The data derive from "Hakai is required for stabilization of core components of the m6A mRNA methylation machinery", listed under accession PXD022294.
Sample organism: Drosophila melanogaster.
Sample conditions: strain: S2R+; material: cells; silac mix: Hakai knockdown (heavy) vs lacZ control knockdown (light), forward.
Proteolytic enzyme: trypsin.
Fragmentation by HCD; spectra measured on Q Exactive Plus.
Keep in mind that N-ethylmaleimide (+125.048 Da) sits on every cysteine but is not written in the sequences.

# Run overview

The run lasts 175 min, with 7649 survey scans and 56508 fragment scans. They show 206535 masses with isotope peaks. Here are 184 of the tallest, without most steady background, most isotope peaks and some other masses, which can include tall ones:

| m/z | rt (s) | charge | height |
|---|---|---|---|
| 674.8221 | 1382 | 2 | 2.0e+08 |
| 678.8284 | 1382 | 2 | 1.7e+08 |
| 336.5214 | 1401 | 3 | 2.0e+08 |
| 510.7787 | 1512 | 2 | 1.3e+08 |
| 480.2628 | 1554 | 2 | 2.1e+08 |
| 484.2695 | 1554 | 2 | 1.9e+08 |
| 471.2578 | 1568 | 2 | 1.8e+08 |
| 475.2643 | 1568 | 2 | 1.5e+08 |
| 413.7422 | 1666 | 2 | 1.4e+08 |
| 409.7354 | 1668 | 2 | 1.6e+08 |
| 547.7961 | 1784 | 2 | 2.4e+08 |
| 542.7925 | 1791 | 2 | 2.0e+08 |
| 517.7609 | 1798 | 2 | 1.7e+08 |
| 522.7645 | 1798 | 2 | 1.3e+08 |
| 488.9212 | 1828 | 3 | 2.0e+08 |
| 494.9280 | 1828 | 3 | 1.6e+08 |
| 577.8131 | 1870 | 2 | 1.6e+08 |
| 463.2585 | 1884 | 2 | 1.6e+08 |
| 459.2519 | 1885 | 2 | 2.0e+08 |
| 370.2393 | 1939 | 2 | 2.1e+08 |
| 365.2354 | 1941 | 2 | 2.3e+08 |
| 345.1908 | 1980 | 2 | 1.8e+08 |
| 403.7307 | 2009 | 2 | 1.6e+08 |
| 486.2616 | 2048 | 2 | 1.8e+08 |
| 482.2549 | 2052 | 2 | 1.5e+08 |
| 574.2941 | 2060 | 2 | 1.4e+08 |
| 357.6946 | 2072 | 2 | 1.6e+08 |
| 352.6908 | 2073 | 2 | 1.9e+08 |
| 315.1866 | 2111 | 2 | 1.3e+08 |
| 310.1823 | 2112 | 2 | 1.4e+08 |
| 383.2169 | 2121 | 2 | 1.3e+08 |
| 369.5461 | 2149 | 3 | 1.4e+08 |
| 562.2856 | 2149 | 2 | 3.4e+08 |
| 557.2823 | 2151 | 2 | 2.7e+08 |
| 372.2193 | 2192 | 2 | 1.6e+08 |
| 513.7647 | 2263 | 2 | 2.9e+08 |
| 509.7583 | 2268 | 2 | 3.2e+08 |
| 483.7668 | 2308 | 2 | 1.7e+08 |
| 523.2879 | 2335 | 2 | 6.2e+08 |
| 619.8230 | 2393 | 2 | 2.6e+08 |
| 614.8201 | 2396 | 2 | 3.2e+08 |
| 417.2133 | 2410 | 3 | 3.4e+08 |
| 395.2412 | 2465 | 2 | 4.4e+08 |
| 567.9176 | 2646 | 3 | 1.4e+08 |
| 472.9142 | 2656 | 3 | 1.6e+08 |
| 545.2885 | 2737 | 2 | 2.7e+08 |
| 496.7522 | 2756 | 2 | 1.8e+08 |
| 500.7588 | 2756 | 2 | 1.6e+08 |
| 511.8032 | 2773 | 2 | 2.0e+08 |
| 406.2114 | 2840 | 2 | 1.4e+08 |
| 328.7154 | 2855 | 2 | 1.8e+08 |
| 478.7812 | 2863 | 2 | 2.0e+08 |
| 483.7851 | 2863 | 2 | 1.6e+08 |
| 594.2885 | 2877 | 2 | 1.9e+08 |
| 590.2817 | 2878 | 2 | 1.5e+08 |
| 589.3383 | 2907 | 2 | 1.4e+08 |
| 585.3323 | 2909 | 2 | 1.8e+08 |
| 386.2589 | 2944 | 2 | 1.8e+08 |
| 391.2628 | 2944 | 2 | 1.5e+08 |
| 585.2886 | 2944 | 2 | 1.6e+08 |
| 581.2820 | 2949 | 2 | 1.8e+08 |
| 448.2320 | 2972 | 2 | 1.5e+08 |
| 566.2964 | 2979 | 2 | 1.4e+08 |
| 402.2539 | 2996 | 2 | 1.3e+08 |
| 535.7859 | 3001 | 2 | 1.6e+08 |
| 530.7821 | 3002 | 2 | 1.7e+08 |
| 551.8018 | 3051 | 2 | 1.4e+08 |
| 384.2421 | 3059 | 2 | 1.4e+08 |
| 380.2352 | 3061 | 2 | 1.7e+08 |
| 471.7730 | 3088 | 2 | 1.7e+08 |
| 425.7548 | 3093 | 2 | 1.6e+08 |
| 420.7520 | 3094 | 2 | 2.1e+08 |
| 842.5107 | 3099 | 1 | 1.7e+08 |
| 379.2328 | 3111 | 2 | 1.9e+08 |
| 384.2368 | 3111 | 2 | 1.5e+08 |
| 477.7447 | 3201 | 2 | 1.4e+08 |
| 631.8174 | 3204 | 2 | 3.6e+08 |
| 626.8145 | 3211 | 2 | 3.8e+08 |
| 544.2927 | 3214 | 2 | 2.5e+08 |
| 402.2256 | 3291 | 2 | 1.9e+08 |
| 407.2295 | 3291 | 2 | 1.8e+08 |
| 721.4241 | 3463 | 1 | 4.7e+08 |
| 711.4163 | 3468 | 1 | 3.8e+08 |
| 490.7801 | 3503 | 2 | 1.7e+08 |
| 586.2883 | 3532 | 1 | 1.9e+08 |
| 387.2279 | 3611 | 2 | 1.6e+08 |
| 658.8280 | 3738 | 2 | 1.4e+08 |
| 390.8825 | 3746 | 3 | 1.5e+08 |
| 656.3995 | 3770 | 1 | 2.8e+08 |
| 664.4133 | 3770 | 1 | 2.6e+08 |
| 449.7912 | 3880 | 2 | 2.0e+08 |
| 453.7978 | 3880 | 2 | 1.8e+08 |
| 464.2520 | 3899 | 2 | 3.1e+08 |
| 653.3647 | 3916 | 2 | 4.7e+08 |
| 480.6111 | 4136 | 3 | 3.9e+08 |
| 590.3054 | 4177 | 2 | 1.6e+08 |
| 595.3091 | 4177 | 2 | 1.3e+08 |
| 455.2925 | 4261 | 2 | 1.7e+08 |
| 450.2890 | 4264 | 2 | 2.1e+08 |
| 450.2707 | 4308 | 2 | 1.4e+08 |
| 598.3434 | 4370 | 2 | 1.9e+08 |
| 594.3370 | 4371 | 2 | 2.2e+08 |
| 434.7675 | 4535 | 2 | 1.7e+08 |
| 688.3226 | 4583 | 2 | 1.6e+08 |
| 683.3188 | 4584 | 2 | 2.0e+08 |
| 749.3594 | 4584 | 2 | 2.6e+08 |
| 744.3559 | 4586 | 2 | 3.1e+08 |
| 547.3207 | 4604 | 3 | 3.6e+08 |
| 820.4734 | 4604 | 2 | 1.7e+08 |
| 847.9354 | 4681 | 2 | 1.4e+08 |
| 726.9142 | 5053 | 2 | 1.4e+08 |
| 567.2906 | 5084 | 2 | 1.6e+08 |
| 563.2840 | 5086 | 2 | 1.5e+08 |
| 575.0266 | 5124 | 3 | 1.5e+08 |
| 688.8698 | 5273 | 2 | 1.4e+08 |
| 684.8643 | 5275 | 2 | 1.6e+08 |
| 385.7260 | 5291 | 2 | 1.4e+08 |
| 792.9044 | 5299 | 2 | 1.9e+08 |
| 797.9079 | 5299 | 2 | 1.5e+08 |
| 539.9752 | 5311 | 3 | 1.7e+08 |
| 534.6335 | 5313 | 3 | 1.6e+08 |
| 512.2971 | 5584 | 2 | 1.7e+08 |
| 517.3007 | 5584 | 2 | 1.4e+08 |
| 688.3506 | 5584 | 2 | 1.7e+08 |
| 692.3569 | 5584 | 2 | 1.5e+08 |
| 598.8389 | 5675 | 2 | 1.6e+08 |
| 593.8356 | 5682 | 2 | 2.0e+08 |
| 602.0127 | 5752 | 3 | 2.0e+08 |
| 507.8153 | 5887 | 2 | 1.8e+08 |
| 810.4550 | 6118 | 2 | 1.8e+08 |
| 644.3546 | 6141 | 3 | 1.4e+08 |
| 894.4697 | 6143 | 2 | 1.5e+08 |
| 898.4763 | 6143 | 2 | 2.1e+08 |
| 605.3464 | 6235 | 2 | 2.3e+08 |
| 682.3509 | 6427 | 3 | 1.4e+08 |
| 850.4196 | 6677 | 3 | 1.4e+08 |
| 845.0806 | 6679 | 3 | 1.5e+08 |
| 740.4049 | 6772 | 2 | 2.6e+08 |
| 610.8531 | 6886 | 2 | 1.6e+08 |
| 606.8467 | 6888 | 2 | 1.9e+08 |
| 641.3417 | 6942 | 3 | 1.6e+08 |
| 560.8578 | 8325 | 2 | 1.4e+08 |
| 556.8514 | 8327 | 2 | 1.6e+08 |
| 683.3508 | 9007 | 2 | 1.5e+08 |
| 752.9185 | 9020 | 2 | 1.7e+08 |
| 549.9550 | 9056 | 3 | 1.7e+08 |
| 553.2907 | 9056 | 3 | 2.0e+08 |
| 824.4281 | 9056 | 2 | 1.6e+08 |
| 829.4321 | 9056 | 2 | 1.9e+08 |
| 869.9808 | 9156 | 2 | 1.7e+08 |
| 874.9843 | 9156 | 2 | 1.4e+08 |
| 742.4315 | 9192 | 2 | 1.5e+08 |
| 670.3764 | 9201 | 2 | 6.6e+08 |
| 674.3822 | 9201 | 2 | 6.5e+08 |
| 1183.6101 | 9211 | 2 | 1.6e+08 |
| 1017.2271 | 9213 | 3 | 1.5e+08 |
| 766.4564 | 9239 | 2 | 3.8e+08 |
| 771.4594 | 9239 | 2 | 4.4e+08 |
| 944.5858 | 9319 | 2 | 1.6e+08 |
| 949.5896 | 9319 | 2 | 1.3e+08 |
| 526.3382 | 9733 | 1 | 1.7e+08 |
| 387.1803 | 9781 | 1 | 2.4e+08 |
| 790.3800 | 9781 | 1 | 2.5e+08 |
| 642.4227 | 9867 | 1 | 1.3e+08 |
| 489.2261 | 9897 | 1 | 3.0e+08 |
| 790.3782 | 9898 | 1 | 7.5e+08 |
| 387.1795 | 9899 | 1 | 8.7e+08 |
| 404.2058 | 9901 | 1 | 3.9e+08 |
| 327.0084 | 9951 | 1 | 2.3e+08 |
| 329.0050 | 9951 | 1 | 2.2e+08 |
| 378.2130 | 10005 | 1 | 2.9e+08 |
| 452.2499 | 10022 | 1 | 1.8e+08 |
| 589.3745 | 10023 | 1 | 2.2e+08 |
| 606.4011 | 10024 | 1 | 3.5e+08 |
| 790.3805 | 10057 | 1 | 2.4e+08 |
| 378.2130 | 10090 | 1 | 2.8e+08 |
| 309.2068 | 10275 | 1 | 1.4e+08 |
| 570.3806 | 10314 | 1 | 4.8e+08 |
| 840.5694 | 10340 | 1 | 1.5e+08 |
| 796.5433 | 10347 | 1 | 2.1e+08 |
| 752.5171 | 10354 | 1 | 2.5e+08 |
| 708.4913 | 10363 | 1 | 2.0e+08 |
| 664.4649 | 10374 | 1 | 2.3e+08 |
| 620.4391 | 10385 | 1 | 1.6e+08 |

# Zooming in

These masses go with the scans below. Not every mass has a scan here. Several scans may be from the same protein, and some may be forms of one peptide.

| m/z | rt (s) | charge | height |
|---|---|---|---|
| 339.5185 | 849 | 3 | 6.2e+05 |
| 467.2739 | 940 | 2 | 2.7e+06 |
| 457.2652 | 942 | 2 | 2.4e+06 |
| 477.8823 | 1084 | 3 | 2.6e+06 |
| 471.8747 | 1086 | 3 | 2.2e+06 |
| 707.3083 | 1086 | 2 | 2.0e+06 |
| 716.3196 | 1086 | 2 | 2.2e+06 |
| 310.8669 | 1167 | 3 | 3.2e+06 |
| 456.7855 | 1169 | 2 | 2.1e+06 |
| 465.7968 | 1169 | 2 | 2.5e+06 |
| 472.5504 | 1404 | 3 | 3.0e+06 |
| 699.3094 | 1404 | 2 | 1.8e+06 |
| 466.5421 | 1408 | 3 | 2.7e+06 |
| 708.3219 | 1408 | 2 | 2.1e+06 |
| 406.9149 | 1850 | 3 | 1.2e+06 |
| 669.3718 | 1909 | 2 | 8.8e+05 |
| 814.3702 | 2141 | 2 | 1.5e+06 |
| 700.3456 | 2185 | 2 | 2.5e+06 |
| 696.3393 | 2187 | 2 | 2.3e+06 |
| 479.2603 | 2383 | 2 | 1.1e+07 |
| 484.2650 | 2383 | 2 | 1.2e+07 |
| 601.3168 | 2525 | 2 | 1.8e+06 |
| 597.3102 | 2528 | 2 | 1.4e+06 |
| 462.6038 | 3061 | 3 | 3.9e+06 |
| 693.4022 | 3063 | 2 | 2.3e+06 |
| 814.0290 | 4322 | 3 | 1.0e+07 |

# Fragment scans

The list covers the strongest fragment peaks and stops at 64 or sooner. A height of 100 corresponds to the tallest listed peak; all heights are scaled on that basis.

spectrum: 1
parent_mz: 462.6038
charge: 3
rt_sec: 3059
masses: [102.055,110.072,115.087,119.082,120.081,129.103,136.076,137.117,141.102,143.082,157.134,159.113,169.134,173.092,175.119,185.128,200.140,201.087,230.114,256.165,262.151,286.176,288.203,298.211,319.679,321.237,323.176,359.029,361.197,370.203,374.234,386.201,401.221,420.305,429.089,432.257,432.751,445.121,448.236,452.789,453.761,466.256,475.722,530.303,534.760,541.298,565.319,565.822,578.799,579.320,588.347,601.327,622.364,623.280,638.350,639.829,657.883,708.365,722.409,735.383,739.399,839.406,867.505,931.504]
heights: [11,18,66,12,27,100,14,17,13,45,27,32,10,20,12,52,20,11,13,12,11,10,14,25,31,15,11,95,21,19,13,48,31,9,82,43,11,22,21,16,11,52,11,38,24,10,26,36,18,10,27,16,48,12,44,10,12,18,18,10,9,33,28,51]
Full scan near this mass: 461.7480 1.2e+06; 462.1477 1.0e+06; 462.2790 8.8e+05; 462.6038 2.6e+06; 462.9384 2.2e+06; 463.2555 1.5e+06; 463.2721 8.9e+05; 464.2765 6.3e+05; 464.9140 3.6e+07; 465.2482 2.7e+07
Top candidate: AALAKPVM[+15.9949]GVSGIR (prob. 99%)
Protein: G2/mitotic-specific cyclin-B (CycB, P20439)
Ions assigned:
- y1, 175.119
- y2, 288.203
- y4, 432.257
- y6, 588.347
- y7, 735.383
- y9, 931.504
- y9^2, 466.256
- y10^2, 530.303
- y11^2, 565.822
- y12^2, 622.364
- y13^2, 657.883
- b2, 143.082
- b3, 256.165
- y9-CH4SO, 867.505
- a2, 115.087

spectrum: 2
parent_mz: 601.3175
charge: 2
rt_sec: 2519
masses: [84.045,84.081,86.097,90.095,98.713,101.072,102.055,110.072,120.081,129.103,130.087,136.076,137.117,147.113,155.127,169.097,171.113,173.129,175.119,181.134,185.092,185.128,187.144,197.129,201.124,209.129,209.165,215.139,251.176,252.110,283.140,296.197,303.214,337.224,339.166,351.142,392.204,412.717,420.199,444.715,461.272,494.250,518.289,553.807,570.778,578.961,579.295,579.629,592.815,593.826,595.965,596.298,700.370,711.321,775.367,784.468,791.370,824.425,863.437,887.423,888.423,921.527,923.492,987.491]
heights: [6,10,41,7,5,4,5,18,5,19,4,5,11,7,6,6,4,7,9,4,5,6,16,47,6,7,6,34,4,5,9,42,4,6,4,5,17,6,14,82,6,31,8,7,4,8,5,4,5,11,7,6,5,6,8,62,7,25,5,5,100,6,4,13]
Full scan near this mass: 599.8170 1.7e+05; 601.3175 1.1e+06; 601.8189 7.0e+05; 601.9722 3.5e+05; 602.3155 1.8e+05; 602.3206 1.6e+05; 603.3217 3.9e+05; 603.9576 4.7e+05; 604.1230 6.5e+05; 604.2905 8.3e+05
Top candidate: LTVPSM[+15.9949]EATTK[+8.0142] (prob. 50%)
Protein: G2/mitotic-specific cyclin-B (CycB, P20439), if the peptide is right
Ions assigned:
- y1, 155.127
- y7, 791.370
- y8, 888.423
- y8^2, 444.715
- y9, 987.491
- y9^2, 494.250
- b2, 215.139
- y1-H2O, 137.117
- y8-CH4SO, 824.425
- y8-CH4SO^2, 412.717
- y9-CH4SO, 923.492
- b2-H2O, 197.129
- b3-H2O, 296.197
- a2, 187.144
- int TV-CO, 173.129
- int PS, 185.092
- int TV, 201.124
- Imm-E-H2O, 84.045
- Imm-L/I, 86.097
- Imm-E, 102.055

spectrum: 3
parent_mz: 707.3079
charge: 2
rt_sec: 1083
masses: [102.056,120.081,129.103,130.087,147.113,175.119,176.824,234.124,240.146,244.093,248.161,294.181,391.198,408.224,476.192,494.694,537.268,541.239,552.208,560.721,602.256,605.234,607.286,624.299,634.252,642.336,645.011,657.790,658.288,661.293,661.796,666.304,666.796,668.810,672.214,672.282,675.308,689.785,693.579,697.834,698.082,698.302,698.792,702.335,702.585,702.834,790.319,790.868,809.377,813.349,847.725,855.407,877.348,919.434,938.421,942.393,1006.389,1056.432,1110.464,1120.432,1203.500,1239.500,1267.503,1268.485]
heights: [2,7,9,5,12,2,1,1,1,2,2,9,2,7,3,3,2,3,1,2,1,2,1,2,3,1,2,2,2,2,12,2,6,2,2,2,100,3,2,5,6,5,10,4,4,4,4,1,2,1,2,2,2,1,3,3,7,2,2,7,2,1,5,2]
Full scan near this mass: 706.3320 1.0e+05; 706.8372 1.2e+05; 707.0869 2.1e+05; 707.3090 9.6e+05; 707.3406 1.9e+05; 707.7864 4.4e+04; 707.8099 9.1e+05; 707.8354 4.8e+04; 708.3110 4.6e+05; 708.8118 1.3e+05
Top candidate: M[+15.9949]RGDENASENFK (prob. 99%)
Protein: G2/mitotic-specific cyclin-B (CycB, P20439)
Ions assigned:
- y1, 147.113
- y2, 294.181
- y3, 408.224
- y4, 537.268
- y5, 624.299
- y7, 809.377
- y8, 938.421
- y10, 1110.464
- b4, 476.192
- b5, 605.234
- b7, 790.319
- b8, 877.348
- b9, 1006.389
- b10, 1120.432
- b10^2, 560.721
- b11, 1267.503
- b11^2, 634.252
- y1-H2O, 129.103
- y1-NH3, 130.087
- y3-NH3, 391.198
- b2-CH4SO, 240.146
- b5-CH4SO, 541.239
- b8-CH4SO, 813.349
- b9-CH4SO, 942.393
- b9-H2O^2, 494.694
- b10-CH4SO, 1056.432
- b10-NH3^2, 552.208
- b11-CH4SO, 1203.500
- a11, 1239.500
- precursor-CH4SO^2, 675.308
- precursor-H2O^2, 698.302
- precursor-NH3^2, 698.792
- Imm-E, 102.056
- Imm-F, 120.081

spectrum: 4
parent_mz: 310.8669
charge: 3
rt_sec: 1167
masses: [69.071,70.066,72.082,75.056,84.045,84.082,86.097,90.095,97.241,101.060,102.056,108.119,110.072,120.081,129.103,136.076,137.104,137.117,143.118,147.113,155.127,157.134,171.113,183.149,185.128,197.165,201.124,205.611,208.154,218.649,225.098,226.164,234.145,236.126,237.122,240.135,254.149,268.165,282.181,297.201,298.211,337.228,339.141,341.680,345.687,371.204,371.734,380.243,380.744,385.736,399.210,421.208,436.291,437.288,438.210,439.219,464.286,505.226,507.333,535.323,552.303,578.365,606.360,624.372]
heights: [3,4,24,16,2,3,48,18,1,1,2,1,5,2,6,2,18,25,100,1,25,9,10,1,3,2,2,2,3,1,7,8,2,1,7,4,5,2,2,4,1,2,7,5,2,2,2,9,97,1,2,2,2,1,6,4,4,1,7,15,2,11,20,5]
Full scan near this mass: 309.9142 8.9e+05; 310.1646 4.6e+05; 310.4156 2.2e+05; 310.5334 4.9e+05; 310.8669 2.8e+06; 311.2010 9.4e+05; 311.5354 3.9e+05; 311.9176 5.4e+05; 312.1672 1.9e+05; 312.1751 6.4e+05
Top candidate: GISR[+10.0083]PIAAK[+8.0142] (prob. 99%)
Protein: G2/mitotic-specific cyclin-B (CycB, P20439)
Ions assigned:
- y1, 155.127
- y2, 226.164
- y3, 297.201
- y5, 507.333
- y6^2, 337.228
- y7^2, 380.744
- y8^2, 437.288
- b2, 171.113
- y1-H2O, 137.117
- y2-H2O, 208.154
- y7-H2O^2, 371.734
- b3-H2O, 240.135
- a2, 143.118
- int IA-CO, 157.134
- int IA, 185.128
- int IS, 201.124
- int SR[+10.0083], 254.149
- int PIA, 282.181
- int ISR[+10.0083]P, 464.286
- Imm-P, 70.066
- Imm-L/I, 86.097

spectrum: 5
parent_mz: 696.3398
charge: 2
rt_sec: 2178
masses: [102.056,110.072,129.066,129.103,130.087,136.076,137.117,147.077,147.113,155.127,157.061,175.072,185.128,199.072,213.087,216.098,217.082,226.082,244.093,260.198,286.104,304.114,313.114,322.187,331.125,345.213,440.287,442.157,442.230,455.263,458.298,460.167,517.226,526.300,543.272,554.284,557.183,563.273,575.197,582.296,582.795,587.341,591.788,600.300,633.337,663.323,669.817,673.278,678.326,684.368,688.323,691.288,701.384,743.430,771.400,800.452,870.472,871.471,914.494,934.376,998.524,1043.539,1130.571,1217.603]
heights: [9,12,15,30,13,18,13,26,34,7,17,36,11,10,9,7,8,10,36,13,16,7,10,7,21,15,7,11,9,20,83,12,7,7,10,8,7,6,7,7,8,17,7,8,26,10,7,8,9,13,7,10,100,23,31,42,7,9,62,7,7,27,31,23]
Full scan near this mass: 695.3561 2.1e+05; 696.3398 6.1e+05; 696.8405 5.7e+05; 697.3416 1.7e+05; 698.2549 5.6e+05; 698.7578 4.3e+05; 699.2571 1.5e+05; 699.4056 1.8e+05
Top candidate: SSSSENVNEPTLK (prob. 99%)
Protein: G2/mitotic-specific cyclin-B (CycB, P20439)
Ions assigned:
- y1, 147.113
- y2, 260.198
- y4, 458.298
- y5, 587.341
- y6, 701.384
- y7, 800.452
- y8, 914.494
- y9, 1043.539
- y10, 1130.571
- y11, 1217.603
- b2, 175.072
- b7, 691.288
- b9, 934.376
- y1-H2O, 129.103
- y1-NH3, 130.087
- y4-H2O, 440.287
- y11-H2O^2, 600.300
- b2-H2O, 157.061
- b3-H2O, 244.093
- b4-H2O, 331.125
- b5-H2O, 460.167
- b6-NH3, 575.197
- b7-H2O, 673.278
- a2, 147.077
- int SE-H2O, 199.072
- int SE, 217.082
- int SSE-H2O, 286.104
- int SSE, 304.114
- Imm-E, 102.056

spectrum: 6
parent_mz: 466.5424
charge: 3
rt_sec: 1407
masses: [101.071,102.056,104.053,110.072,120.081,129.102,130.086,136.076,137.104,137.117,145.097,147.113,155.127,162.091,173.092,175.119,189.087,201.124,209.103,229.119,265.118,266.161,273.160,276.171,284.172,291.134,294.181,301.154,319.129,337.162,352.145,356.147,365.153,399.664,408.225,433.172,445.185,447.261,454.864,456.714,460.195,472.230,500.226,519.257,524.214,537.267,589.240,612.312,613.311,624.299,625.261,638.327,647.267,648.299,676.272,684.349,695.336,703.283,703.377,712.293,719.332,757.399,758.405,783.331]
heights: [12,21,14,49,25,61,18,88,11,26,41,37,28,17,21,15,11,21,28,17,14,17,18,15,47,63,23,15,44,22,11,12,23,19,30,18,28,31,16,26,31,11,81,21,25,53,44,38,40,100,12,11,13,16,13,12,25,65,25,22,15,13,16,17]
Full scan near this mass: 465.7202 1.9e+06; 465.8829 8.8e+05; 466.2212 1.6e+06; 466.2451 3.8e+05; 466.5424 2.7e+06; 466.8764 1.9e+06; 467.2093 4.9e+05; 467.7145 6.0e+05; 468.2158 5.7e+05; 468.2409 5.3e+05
Against scan 3, the neutral mass is about 16.00 Da lighter. The peaks in common include that scan's y1, y2, y3, y4 and y5. Shifted by that mass: that scan's b4 to 460.195, b5 to 589.240.
Top candidate: MRGDENASENFK (prob. 99%)
Protein: G2/mitotic-specific cyclin-B (CycB, P20439)
Ions assigned:
- y1, 147.113
- y2, 294.181
- y3, 408.225
- y4, 537.267
- y5, 624.299
- y6, 695.336
- b4, 460.195
- b5, 589.240
- b6, 703.283
- b6^2, 352.145
- y1-H2O, 129.102
- y1-NH3, 130.086
- y2-H2O, 276.171
- y4-H2O, 519.257
- Imm-E, 102.056
- Imm-M, 104.053
- Imm-F, 120.081
Further peaks fit a co-eluting peptide: HAQYLASTSM[+15.9949]DR [z=3] - y1 175.119, b2 209.103, b3 337.162, b4 500.226, y4 524.214, b5 613.311, y5 625.261, b6 684.349, y6 712.293, y7 783.331

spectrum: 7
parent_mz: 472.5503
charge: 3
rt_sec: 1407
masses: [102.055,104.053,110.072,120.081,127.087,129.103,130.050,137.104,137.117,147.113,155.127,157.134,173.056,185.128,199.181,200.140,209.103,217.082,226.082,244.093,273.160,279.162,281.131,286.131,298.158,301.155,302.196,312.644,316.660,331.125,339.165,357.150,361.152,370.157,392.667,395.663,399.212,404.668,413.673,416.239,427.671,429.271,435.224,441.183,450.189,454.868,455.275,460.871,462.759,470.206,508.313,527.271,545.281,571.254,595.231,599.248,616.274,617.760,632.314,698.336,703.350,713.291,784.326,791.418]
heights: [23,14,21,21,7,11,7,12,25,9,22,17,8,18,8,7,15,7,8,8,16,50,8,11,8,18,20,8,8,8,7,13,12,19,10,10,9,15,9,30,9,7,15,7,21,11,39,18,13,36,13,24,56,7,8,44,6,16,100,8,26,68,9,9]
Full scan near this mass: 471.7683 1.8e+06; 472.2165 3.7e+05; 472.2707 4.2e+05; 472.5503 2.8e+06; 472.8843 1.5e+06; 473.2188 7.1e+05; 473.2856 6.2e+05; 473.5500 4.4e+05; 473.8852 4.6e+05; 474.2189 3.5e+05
Top candidate: MR[+10.0083]GDENASENFK[+8.0142] (prob. 99%)
Protein: G2/mitotic-specific cyclin-B (CycB, P20439)
Ions assigned:
- y1, 155.127
- y2, 302.196
- y3, 416.239
- y4, 545.281
- y5, 632.314
- y5^2, 316.660
- y6, 703.350
- b2, 298.158
- b4, 470.206
- b5, 599.248
- b6, 713.291
- b6^2, 357.150
- b7, 784.326
- b7^2, 392.667
- y1-H2O, 137.117
- y3-NH3, 399.212
- y4-H2O, 527.271
- b2-NH3, 281.131
- b8-NH3^2, 427.671
- a5, 571.254
- int GD, 173.056
- int SE, 217.082
- int EN-H2O, 226.082
- int EN, 244.093
- int SEN, 331.125
- int R[+10.0083]GD, 339.165
- Imm-E, 102.055
- Imm-M, 104.053
- Imm-F, 120.081

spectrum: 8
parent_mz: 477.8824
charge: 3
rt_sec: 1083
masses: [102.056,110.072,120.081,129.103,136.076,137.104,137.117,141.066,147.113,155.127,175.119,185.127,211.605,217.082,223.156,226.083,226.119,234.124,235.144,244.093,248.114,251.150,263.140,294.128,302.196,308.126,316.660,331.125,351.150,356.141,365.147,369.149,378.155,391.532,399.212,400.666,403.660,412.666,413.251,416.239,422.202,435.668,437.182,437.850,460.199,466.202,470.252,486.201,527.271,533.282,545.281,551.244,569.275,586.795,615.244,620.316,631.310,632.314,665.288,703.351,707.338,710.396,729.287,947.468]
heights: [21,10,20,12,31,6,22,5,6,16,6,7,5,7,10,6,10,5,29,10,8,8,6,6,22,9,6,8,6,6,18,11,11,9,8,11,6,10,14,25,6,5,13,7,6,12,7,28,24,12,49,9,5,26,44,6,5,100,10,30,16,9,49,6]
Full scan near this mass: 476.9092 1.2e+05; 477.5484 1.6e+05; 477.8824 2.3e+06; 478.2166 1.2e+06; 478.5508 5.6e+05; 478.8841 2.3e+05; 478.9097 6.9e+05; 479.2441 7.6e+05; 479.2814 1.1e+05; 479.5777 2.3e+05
Relative to scan 7, this peptide measures about 16.00 Da heavier. Shared peaks include that scan's y1, y2, y3, y4, y5, y5^2 and y6. Moved by the same mass, divided by the ion's charge: that scan's b4 to 486.201, b5 to 615.244, b6 to 729.287, b6^2 to 365.147, b7^2 to 400.666.
Top candidate: M[+15.9949]R[+10.0083]GDENASENFK[+8.0142] (prob. 99%)
Protein: G2/mitotic-specific cyclin-B (CycB, P20439)
Ions assigned:
- y1, 155.127
- y2, 302.196
- y3, 416.239
- y4, 545.281
- y5, 632.314
- y5^2, 316.660
- y6, 703.351
- b4, 486.201
- b5, 615.244
- b5^2, 308.126
- b6, 729.287
- b6^2, 365.147
- b7^2, 400.666
- y1-H2O, 137.117
- y3-NH3, 399.212
- y4-H2O, 527.271
- b4-CH4SO, 422.202
- b5-CH4SO, 551.244
- b6-CH4SO, 665.288
- b6-H2O^2, 356.141
- b8-NH3^2, 435.668
- int SE, 217.082
- int EN-H2O, 226.083
- int EN, 244.093
- int SEN, 331.125
- Imm-E, 102.056
- Imm-F, 120.081

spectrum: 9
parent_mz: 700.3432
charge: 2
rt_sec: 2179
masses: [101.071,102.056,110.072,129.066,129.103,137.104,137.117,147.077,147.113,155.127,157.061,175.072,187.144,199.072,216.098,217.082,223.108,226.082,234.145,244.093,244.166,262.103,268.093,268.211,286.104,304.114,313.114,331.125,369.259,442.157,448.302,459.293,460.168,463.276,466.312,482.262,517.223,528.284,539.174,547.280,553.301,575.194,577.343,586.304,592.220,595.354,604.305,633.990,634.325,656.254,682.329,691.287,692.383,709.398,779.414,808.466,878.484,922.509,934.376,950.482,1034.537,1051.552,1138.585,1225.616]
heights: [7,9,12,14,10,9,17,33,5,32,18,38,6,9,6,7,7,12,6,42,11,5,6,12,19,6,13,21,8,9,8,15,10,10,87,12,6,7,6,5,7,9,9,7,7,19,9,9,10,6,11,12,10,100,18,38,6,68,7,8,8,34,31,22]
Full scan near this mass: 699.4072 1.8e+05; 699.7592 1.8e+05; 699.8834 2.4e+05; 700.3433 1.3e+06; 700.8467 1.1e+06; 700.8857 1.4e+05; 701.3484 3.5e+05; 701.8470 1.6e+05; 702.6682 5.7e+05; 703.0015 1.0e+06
Compared with scan 5, the neutral mass is about 8.01 Da heavier. Recurring here: that scan's b2, b7 and b9. Moved by the same mass: scan 5's y2 to 268.211, y4 to 466.312, y5 to 595.354, y6 to 709.398, y7 to 808.466.
Top candidate: SSSSENVNEPTLK[+8.0142] (prob. 99%)
Protein: G2/mitotic-specific cyclin-B (CycB, P20439)
Ions assigned:
- y1, 155.127
- y2, 268.211
- y3, 369.259
- y4, 466.312
- y5, 595.354
- y6, 709.398
- y7, 808.466
- y8, 922.509
- y9, 1051.552
- y10, 1138.585
- y11, 1225.616
- b2, 175.072
- b3, 262.103
- b6, 592.220
- b7, 691.287
- b9, 934.376
- y1-H2O, 137.117
- y4-H2O, 448.302
- y5-H2O, 577.343
- y11-H2O^2, 604.305
- b2-H2O, 157.061
- b3-H2O, 244.093
- b4-H2O, 331.125
- b5-H2O, 460.168
- b6-NH3, 575.194
- a2, 147.077
- int SE-H2O, 199.072
- int SE, 217.082
- int SSE-H2O, 286.104
- int SSE, 304.114
- Imm-E, 102.056

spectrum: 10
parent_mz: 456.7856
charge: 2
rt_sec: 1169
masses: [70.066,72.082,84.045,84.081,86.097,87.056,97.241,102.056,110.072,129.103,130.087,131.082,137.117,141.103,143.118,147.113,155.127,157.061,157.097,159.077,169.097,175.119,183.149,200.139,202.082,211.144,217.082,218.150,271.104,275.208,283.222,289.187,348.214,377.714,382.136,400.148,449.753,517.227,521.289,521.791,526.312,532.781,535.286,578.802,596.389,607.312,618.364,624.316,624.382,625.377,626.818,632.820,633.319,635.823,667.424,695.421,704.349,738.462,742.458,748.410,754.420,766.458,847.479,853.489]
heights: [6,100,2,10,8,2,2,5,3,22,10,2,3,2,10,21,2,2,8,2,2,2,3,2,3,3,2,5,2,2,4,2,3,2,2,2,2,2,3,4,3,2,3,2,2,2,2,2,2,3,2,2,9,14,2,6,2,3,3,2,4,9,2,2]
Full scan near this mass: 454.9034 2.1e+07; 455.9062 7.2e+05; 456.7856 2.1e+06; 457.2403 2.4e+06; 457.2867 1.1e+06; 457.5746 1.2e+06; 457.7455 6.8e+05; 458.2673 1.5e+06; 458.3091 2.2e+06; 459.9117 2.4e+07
Top candidate: GISRPIAAK (prob. 65%)
Protein: G2/mitotic-specific cyclin-B (CycB, P20439), if the peptide is right
Ions assigned:
- y1, 147.113
- y2, 218.150
- y3, 289.187
- y7, 742.458
- b6, 624.382
- b7, 695.421
- b7^2, 348.214
- b8, 766.458
- y1-H2O, 129.103
- y1-NH3, 130.087
- y2-H2O, 200.139
- a2, 143.118
- a6, 596.389
- a7, 667.424
- a8, 738.462
- Imm-P, 70.066
- Imm-K-NH3, 84.081
- Imm-L/I, 86.097

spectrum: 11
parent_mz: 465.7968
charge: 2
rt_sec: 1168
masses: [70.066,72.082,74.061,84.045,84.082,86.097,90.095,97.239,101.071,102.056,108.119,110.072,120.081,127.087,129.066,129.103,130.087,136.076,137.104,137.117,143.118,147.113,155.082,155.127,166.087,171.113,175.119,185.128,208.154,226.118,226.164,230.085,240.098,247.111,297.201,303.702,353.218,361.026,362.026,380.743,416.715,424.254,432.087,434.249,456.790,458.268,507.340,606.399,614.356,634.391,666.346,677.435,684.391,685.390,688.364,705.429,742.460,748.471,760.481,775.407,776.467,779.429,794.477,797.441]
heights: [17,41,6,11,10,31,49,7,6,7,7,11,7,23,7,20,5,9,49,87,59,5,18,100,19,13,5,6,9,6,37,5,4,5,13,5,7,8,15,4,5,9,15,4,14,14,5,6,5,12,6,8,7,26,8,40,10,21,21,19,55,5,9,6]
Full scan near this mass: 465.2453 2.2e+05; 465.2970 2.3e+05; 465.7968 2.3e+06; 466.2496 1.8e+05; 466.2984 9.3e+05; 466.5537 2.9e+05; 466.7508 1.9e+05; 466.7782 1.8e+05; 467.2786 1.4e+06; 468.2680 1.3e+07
Same neutral mass as scan 4, in a different charge state and at about the same time. Recurring here: scan 4's b2, y1, y2, y3, y5 and y7^2.
Top candidate: GISR[+10.0083]PIAAK[+8.0142] (prob. 99%)
Protein: G2/mitotic-specific cyclin-B (CycB, P20439)
Ions assigned:
- y1, 155.127
- y2, 226.164
- y3, 297.201
- y5, 507.340
- y7, 760.481
- y7^2, 380.743
- b2, 171.113
- b4, 424.254
- b6, 634.391
- b7, 705.429
- b7^2, 353.218
- b8, 776.467
- y1-H2O, 137.117
- y2-H2O, 208.154
- a2, 143.118
- a6, 606.399
- a7, 677.435
- a8, 748.471
- precursor-H2O^2, 456.790
- int IA, 185.128
- Imm-P, 70.066
- Imm-L/I, 86.097

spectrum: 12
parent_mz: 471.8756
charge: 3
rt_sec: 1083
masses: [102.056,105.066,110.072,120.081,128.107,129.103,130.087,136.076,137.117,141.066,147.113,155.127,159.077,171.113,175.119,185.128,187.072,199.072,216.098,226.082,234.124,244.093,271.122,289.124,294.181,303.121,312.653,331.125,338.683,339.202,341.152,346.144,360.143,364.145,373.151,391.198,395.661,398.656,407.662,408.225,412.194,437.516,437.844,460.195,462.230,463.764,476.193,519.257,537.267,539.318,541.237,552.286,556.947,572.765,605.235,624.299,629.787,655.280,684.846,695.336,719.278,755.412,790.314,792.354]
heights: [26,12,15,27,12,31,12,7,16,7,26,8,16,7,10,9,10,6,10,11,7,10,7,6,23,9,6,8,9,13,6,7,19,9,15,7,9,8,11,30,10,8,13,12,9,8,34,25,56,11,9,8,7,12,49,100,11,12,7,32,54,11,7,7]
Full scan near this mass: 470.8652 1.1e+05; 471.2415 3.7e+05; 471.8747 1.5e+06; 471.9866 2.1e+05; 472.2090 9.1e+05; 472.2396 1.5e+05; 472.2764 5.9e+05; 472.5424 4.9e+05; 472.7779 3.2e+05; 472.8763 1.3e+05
The same neutral mass as scan 3, in a different charge state and at about the same time. The peaks in common include that scan's b4, b5, b7, y1, y2, y3, y4 and y5.
Top candidate: M[+15.9949]RGDENASENFK (prob. 99%)
Protein: G2/mitotic-specific cyclin-B (CycB, P20439)
Ions assigned:
- y1, 147.113
- y2, 294.181
- y3, 408.225
- y4, 537.267
- y5, 624.299
- y5^2, 312.653
- y6, 695.336
- b4, 476.193
- b5, 605.235
- b5^2, 303.121
- b6, 719.278
- b6^2, 360.143
- b7, 790.314
- b7^2, 395.661
- y1-H2O, 129.103
- y1-NH3, 130.087
- y3-NH3, 391.198
- y4-H2O, 519.257
- y7-NH3, 792.354
- b4-CH4SO, 412.194
- b5-CH4SO, 541.237
- b6-CH4SO, 655.280
- int AS-H2O, 141.066
- int AS, 159.077
- int EN-CO, 216.098
- int EN-H2O, 226.082
- int EN, 244.093
- int SEN, 331.125
- Imm-E, 102.056
- Imm-F, 120.081

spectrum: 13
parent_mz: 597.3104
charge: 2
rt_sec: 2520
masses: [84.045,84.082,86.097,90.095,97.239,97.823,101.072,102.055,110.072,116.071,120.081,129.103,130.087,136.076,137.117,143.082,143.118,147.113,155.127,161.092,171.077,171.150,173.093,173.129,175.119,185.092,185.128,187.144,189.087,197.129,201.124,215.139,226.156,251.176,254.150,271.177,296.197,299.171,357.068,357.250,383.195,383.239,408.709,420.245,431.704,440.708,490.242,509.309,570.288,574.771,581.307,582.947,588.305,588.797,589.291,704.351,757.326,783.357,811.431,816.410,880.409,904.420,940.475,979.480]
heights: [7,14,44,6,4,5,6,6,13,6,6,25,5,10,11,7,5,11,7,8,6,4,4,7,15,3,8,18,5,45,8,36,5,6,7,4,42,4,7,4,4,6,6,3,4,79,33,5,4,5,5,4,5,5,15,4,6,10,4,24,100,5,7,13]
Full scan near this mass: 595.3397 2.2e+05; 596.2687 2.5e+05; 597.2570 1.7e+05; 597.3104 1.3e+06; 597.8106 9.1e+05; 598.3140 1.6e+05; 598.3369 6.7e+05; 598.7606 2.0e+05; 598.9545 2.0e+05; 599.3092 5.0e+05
Top candidate: LTVPSM[+15.9949]EATTK (prob. 99%)
Protein: G2/mitotic-specific cyclin-B (CycB, P20439)
Ions assigned:
- y1, 147.113
- y4, 420.245
- y7, 783.357
- y8, 880.409
- y8^2, 440.708
- y9, 979.480
- y9^2, 490.242
- b2, 215.139
- y1-H2O, 129.103
- y1-NH3, 130.087
- y8-CH4SO, 816.410
- y8-CH4SO^2, 408.709
- y8-H2O^2, 431.704
- b2-H2O, 197.129
- b3-H2O, 296.197
- a2, 187.144
- precursor-H2O^2, 588.305
- precursor-NH3^2, 588.797
- int AT, 173.093
- int TV-CO, 173.129
- int PS, 185.092
- int TV, 201.124
- Imm-E-H2O, 84.045
- Imm-K-NH3, 84.082
- Imm-L/I, 86.097
- Imm-E, 102.055

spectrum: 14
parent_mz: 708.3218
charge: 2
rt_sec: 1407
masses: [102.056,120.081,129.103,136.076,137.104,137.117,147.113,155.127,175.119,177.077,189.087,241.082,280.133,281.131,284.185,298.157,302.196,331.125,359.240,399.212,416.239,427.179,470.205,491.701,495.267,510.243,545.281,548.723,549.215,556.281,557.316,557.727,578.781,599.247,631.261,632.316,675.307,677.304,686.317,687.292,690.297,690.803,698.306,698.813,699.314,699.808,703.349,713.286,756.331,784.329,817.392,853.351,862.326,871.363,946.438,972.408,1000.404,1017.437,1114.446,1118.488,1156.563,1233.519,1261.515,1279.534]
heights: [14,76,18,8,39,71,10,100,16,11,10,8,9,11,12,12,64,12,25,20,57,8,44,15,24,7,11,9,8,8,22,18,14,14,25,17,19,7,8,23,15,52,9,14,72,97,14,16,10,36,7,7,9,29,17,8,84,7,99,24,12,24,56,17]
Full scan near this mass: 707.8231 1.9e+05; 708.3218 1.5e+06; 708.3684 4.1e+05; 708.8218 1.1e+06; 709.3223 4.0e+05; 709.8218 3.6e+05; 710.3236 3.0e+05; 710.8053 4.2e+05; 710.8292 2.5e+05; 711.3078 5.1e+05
Same neutral mass as scan 7, at another charge and at about the same time. Recurring here: that scan's b6, b7, y1, y2, y3, y4, y5 and y6.
Top candidate: MR[+10.0083]GDENASENFK[+8.0142] (prob. 99%)
Protein: G2/mitotic-specific cyclin-B (CycB, P20439)
Ions assigned:
- y1, 155.127
- y2, 302.196
- y3, 416.239
- y4, 545.281
- y5, 632.316
- y6, 703.349
- y7, 817.392
- y8, 946.438
- y10, 1118.488
- b2, 298.157
- b4, 470.205
- b5, 599.247
- b6, 713.286
- b7, 784.329
- b8, 871.363
- b9, 1000.404
- b10, 1114.446
- b10^2, 557.727
- b11, 1261.515
- b11^2, 631.261
- y1-H2O, 137.117
- y2-H2O, 284.185
- y3-NH3, 399.212
- b2-NH3, 281.131
- b8-H2O, 853.351
- b8-H2O^2, 427.179
- b9-H2O^2, 491.701
- b10-H2O^2, 548.723
- b10-NH3^2, 549.215
- a7, 756.331
- a9, 972.408
- a11, 1233.519
- precursor-H2O^2, 699.314
- precursor-NH3^2, 699.808
- int SEN, 331.125
- Imm-E, 102.056
- Imm-F, 120.081

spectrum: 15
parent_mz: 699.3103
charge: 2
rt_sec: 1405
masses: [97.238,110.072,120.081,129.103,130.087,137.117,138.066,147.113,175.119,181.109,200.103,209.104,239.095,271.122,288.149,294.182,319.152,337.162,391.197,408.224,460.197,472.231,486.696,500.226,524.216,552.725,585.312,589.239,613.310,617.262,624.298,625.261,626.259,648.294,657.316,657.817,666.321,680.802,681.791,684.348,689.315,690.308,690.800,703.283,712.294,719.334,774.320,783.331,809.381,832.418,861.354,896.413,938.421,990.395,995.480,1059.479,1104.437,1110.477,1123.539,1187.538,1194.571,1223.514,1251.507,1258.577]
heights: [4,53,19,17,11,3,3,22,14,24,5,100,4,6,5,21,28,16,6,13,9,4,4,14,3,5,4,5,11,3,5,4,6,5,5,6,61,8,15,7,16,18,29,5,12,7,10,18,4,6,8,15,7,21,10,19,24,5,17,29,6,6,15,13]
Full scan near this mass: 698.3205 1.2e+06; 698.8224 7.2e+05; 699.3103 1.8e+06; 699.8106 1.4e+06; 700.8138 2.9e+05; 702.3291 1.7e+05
Same neutral mass as scan 6, at another charge and at about the same time. The peaks in common include that scan's b4, b5, b6, y1, y2, y3 and y5.
Top candidate: MRGDENASENFK (prob. 99%)
Protein: G2/mitotic-specific cyclin-B (CycB, P20439)
Ions assigned:
- y1, 147.113
- y2, 294.182
- y3, 408.224
- y5, 624.298
- y7, 809.381
- y8, 938.421
- y10, 1110.477
- b2, 288.149
- b4, 460.197
- b5, 589.239
- b6, 703.283
- b7, 774.320
- b8, 861.354
- b9, 990.395
- b10, 1104.437
- b10^2, 552.725
- b11, 1251.507
- b11^2, 626.259
- y1-H2O, 129.103
- y1-NH3, 130.087
- y3-NH3, 391.197
- b2-NH3, 271.122
- b9-H2O^2, 486.696
- a11, 1223.514
- precursor-H2O^2, 690.308
- precursor-NH3^2, 690.800
- Imm-F, 120.081
Further peaks fit a co-eluting peptide: HAQYLASTSM[+15.9949]DR [z=2] - y1 175.119, b2 209.104, b3 337.162, b4 500.226, y4 524.216, b5 613.310, y5 625.261, b6 684.348, y6 712.294, y7 783.331, y8 896.413, y9 1059.479, y10 1187.538, y11 1258.577

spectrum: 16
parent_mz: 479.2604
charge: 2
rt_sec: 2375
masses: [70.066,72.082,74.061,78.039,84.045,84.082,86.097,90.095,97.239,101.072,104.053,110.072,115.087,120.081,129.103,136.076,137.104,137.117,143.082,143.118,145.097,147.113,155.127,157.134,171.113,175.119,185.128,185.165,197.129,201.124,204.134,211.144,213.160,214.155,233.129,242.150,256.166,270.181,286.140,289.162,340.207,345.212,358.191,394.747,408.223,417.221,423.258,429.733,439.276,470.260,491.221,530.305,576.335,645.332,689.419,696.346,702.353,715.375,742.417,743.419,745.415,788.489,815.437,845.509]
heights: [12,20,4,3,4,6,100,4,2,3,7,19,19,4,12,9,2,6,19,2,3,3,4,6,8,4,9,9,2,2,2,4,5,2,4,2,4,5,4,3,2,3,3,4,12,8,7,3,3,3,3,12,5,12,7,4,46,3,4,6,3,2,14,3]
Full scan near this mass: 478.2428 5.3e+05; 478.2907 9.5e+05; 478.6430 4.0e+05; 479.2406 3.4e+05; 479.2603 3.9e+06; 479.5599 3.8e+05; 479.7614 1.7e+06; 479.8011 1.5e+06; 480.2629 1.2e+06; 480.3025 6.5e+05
Top candidate: AALGDLQNR (prob. 99%)
Protein: G2/mitotic-specific cyclin-B (CycB, P20439)
Ions assigned:
- y1, 175.119
- y2, 289.162
- y3, 417.221
- y4, 530.305
- y5, 645.332
- y6, 702.353
- y7, 815.437
- y7^2, 408.223
- b2, 143.082
- b3, 256.166
- a2, 115.087
- int LG-CO, 143.118
- int AL-CO, 157.134
- int LG, 171.113
- int AL, 185.128
- int LQ-CO, 214.155
- int LQ, 242.150
- int LGD, 286.140
- Imm-Q-NH3, 84.045
- Imm-L/I, 86.097
- Imm-Q, 101.072

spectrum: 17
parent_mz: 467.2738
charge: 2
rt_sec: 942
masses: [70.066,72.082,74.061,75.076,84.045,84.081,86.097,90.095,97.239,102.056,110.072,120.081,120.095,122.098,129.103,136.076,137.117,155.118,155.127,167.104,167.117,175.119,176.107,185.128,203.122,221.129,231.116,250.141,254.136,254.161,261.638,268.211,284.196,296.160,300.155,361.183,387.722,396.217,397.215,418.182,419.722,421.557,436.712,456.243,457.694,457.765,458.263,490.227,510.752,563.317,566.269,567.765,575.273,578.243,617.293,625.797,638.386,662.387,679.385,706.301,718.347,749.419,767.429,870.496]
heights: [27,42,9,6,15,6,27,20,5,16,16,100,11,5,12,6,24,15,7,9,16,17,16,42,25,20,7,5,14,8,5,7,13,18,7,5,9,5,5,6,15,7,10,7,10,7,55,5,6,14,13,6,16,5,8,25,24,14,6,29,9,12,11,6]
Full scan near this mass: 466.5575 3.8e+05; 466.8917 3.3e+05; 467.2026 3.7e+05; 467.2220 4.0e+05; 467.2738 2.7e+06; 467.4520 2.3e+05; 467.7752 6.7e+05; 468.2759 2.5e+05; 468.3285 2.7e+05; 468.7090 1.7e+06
Top candidate: R[+10.0083]EPVAVSR[+10.0083] (prob. 99%)
Protein: G2/mitotic-specific cyclin-B (CycB, P20439)
Ions assigned:
- y1, 185.128
- y6, 638.386
- y7, 767.429
- b2, 296.160
- b5, 563.317
- b6, 662.387
- b7, 749.419
- y1-H2O, 167.117
- precursor-H2O^2, 458.263
- Imm-P, 70.066
- Imm-V, 72.082
- Imm-E-H2O, 84.045
- Imm-E, 102.056

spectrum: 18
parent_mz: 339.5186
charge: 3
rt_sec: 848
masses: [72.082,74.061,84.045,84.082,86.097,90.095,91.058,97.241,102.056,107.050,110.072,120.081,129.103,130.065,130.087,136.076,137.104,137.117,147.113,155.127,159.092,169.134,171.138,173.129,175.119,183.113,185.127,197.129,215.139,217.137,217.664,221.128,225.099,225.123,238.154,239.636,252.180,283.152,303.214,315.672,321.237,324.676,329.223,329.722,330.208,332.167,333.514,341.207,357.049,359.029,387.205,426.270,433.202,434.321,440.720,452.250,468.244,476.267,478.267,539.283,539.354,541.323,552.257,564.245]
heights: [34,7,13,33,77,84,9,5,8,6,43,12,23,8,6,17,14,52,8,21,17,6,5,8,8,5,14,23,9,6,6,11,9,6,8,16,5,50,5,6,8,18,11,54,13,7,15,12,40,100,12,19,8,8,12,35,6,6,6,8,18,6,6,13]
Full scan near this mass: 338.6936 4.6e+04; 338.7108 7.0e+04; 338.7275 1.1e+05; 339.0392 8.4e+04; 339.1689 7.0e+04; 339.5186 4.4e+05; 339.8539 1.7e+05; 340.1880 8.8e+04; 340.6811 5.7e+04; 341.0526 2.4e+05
Top candidate: AR[+10.0083]VDSHWK[+8.0142] (prob. 98%)
Protein: G2/mitotic-specific cyclin-B (CycB, P20439)
Ions assigned:
- y1, 155.127
- y2, 341.207
- y3, 478.267
- y3^2, 239.636
- y4^2, 283.152
- b2, 238.154
- b4, 452.250
- b5, 539.283
- y1-H2O, 137.117
- b2-NH3, 221.128
- precursor-H2O^3, 333.514
- int R[+10.0083]VDS, 468.244
- Imm-V, 72.082
- Imm-H, 110.072
- Imm-W, 159.092

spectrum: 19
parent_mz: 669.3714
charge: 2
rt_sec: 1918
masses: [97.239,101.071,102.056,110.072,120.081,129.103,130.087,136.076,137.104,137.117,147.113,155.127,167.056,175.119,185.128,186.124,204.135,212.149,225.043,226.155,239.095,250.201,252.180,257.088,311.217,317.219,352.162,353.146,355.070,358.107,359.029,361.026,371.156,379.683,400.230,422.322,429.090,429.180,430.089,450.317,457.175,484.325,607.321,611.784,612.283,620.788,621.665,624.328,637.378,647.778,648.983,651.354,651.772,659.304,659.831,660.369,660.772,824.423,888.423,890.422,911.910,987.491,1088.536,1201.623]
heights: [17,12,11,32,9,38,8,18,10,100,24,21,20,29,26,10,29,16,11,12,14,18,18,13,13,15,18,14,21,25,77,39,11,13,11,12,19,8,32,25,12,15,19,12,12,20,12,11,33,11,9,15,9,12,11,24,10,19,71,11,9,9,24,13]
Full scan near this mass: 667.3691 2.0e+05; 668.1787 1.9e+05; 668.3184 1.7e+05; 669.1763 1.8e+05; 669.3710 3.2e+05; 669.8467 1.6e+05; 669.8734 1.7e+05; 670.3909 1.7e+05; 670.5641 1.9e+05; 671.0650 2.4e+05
Top candidate: K[+8.0142]LTVPSM[+15.9949]EATTK[+8.0142] (prob. 80%)
Protein: G2/mitotic-specific cyclin-B (CycB, P20439), if the peptide is right
Ions assigned:
- y1, 155.127
- y8, 888.423
- y9, 987.491
- y10, 1088.536
- y11, 1201.623
- b2, 250.201
- b4, 450.317
- y1-H2O, 137.117
- y8-CH4SO, 824.423
- a4, 422.322
- precursor-H2O^2, 660.369
- Imm-E, 102.056

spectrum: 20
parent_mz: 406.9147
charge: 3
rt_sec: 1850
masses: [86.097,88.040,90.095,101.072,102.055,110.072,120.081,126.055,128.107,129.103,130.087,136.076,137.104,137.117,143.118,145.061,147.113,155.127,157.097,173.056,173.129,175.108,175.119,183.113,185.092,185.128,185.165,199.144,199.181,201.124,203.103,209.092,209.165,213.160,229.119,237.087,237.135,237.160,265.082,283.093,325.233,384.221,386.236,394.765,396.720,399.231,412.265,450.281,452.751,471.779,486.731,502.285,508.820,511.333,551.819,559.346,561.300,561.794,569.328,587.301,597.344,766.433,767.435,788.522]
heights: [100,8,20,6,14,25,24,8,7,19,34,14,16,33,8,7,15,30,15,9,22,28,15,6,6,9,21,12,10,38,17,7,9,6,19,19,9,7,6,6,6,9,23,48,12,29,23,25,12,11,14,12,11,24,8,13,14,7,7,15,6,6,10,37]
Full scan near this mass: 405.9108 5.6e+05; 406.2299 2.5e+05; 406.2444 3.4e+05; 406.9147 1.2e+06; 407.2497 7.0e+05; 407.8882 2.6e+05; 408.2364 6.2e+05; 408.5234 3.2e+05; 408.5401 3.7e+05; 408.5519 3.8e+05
Top candidate: TTVEPTK[+8.0142]VTVK[+8.0142] (prob. 45%)
Protein: G2/mitotic-specific cyclin-B (CycB, P20439), if the peptide is right
Ions assigned:
- y1, 155.127
- y7, 788.522
- y7^2, 394.765
- y9^2, 508.820
- y10^2, 559.346
- b2, 203.103
- y1-H2O, 137.117
- y8-H2O^2, 450.281
- b2-H2O, 185.092
- a2, 175.108
- Imm-E, 102.055

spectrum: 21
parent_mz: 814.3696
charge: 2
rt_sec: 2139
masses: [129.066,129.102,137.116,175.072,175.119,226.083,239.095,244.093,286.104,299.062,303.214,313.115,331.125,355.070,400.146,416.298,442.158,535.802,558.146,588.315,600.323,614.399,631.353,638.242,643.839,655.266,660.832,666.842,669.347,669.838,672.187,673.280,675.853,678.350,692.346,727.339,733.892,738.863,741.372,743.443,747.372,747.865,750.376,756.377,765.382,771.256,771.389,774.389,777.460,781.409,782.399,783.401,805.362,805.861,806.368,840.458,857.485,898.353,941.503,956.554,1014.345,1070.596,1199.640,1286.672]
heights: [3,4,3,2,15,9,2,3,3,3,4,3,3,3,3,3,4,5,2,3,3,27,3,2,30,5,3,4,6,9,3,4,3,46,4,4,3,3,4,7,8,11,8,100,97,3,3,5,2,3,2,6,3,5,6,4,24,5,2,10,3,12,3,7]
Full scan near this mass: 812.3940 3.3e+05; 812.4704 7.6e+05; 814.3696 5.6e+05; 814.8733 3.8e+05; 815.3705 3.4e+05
Top candidate: SSS[+79.9663]SENVNEPTLKR (prob. 99%)
Protein: G2/mitotic-specific cyclin-B (CycB, P20439)
Ions assigned:
- y1, 175.119
- y2, 303.214
- y3, 416.298
- y5, 614.399
- y6, 743.443
- y7, 857.485
- y8, 956.554
- y9, 1070.596
- y9^2, 535.802
- y10, 1199.640
- y10^2, 600.323
- y11, 1286.672
- y11^2, 643.839
- y12^2, 727.339
- b2, 175.072
- b5, 558.146
- b6, 672.187
- b7, 771.256
- b9, 1014.345
- y7-NH3, 840.458
- y12-H3PO4^2, 678.350
- b3-H3PO4, 244.093
- b4-H3PO4, 331.125
- b7-H3PO4, 673.280
- precursor-H3PO4^2, 765.382
- precursor-H2O^2, 805.362
- precursor-NH3^2, 805.861
- precursor-NH3^2 iso1, 806.368

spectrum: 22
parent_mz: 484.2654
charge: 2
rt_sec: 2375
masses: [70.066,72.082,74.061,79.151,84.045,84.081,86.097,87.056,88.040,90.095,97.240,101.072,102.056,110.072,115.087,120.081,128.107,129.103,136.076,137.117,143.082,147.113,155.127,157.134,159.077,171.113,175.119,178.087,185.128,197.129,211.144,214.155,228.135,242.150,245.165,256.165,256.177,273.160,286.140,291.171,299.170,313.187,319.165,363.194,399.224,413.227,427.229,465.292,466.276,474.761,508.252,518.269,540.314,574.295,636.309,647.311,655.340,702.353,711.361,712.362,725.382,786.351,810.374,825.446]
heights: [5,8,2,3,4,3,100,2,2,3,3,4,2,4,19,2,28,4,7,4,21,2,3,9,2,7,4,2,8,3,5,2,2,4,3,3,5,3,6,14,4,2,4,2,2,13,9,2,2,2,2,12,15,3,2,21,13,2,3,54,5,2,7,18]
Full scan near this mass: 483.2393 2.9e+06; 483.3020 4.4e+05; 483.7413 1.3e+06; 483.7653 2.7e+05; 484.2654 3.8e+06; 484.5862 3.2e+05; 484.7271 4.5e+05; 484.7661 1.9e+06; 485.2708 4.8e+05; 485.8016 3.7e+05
Against scan 16, the neutral mass is about 10.01 Da heavier. Shared peaks include that scan's b2 and b3. Shifted by that mass: that scan's y1 to 185.128, y2 to 299.170, y3 to 427.229, y4 to 540.314, y5 to 655.340.
Top candidate: AALGDLQNR[+10.0083] (prob. 99%)
Protein: G2/mitotic-specific cyclin-B (CycB, P20439)
Ions assigned:
- y1, 185.128
- y2, 299.170
- y3, 427.229
- y4, 540.314
- y5, 655.340
- y6, 712.362
- y7, 825.446
- y7^2, 413.227
- b2, 143.082
- b3, 256.165
- b4, 313.187
- y5-H2O^2, 319.165
- a2, 115.087
- int LG, 171.113
- int LQ-CO, 214.155
- int LQ, 242.150
- int LGD, 286.140
- int LGDL, 399.224
- Imm-Q-NH3, 84.045
- Imm-L/I, 86.097
- Imm-N, 87.056
- Imm-D, 88.040
- Imm-Q, 101.072

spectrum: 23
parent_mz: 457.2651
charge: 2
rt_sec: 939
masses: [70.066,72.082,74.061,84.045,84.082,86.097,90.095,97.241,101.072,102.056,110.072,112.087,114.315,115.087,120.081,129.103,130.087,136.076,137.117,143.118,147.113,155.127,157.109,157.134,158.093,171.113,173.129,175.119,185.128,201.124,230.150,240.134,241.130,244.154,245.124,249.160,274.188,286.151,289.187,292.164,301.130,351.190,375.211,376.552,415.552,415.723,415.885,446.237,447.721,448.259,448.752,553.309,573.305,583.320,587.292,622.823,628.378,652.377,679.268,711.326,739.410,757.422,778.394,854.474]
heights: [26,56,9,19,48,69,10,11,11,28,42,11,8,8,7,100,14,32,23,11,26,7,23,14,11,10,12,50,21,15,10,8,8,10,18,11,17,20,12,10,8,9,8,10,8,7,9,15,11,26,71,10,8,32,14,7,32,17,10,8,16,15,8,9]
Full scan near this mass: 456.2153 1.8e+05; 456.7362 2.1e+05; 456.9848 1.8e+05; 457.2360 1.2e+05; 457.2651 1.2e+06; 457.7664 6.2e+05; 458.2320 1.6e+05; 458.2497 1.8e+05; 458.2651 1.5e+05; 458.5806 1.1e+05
Top candidate: REPVAVSR (prob. 99%)
Protein: G2/mitotic-specific cyclin-B (CycB, P20439)
Ions assigned:
- y1, 175.119
- y6, 628.378
- y7, 757.422
- b2, 286.151
- b5, 553.309
- b6, 652.377
- b7, 739.410
- y1-H2O, 157.109
- y1-NH3, 158.093
- y2-NH3, 245.124
- precursor-H2O^2, 448.259
- precursor-NH3^2, 448.752
- Imm-P, 70.066
- Imm-V, 72.082
- Imm-E-H2O, 84.045
- Imm-E, 102.056
- Imm-R-NH3, 112.087

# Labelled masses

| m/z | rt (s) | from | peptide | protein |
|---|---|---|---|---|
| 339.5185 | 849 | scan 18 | AR[+10.0083]VDSHWK[+8.0142] | CycB |
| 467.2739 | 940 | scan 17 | R[+10.0083]EPVAVSR[+10.0083] | CycB |
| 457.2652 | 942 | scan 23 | REPVAVSR | CycB |
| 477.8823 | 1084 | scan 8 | M[+15.9949]R[+10.0083]GDENASENFK[+8.0142] | CycB |
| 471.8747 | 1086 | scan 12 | M[+15.9949]RGDENASENFK | CycB |
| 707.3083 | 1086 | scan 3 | M[+15.9949]RGDENASENFK | CycB |
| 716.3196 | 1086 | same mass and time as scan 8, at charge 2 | M[+15.9949]R[+10.0083]GDENASENFK[+8.0142] | CycB |
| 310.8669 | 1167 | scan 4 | GISR[+10.0083]PIAAK[+8.0142] | CycB |
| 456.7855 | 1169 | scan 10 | GISRPIAAK (uncertain) | CycB, if the peptide is right |
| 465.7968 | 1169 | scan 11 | GISR[+10.0083]PIAAK[+8.0142] | CycB |
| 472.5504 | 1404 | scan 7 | MR[+10.0083]GDENASENFK[+8.0142] | CycB |
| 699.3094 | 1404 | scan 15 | MRGDENASENFK | CycB |
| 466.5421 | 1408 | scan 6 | MRGDENASENFK | CycB |
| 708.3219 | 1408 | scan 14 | MR[+10.0083]GDENASENFK[+8.0142] | CycB |
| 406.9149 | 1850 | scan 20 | TTVEPTK[+8.0142]VTVK[+8.0142] (only a guess) | CycB, if the peptide is right |
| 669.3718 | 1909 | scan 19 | K[+8.0142]LTVPSM[+15.9949]EATTK[+8.0142] (uncertain) | CycB, if the peptide is right |
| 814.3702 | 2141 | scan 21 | SSS[+79.9663]SENVNEPTLKR | CycB |
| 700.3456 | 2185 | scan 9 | SSSSENVNEPTLK[+8.0142] | CycB |
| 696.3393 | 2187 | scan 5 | SSSSENVNEPTLK | CycB |
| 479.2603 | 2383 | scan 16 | AALGDLQNR | CycB |
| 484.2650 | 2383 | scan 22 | AALGDLQNR[+10.0083] | CycB |
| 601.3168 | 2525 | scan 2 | LTVPSM[+15.9949]EATTK[+8.0142] (uncertain) | CycB, if the peptide is right |
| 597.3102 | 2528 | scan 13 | LTVPSM[+15.9949]EATTK | CycB |
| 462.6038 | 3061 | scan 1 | AALAKPVM[+15.9949]GVSGIR | CycB |
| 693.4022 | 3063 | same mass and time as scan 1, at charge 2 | AALAKPVM[+15.9949]GVSGIR | CycB |
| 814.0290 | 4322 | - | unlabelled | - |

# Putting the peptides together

- Scans 1, 3, 4, 5, 6, 7, 8, 9, 11, 12, 13, 14, 15, 16, 17, 18, 21, 22 and 23: 9 peptides of G2/mitotic-specific cyclin-B (CycB, P20439). These scans cover residues 8-19, 26-36, 38-55, 76-83, 135-148 and 163-184 of its 530 residues. Scans 2, 10, 19 and 20 may belong here too.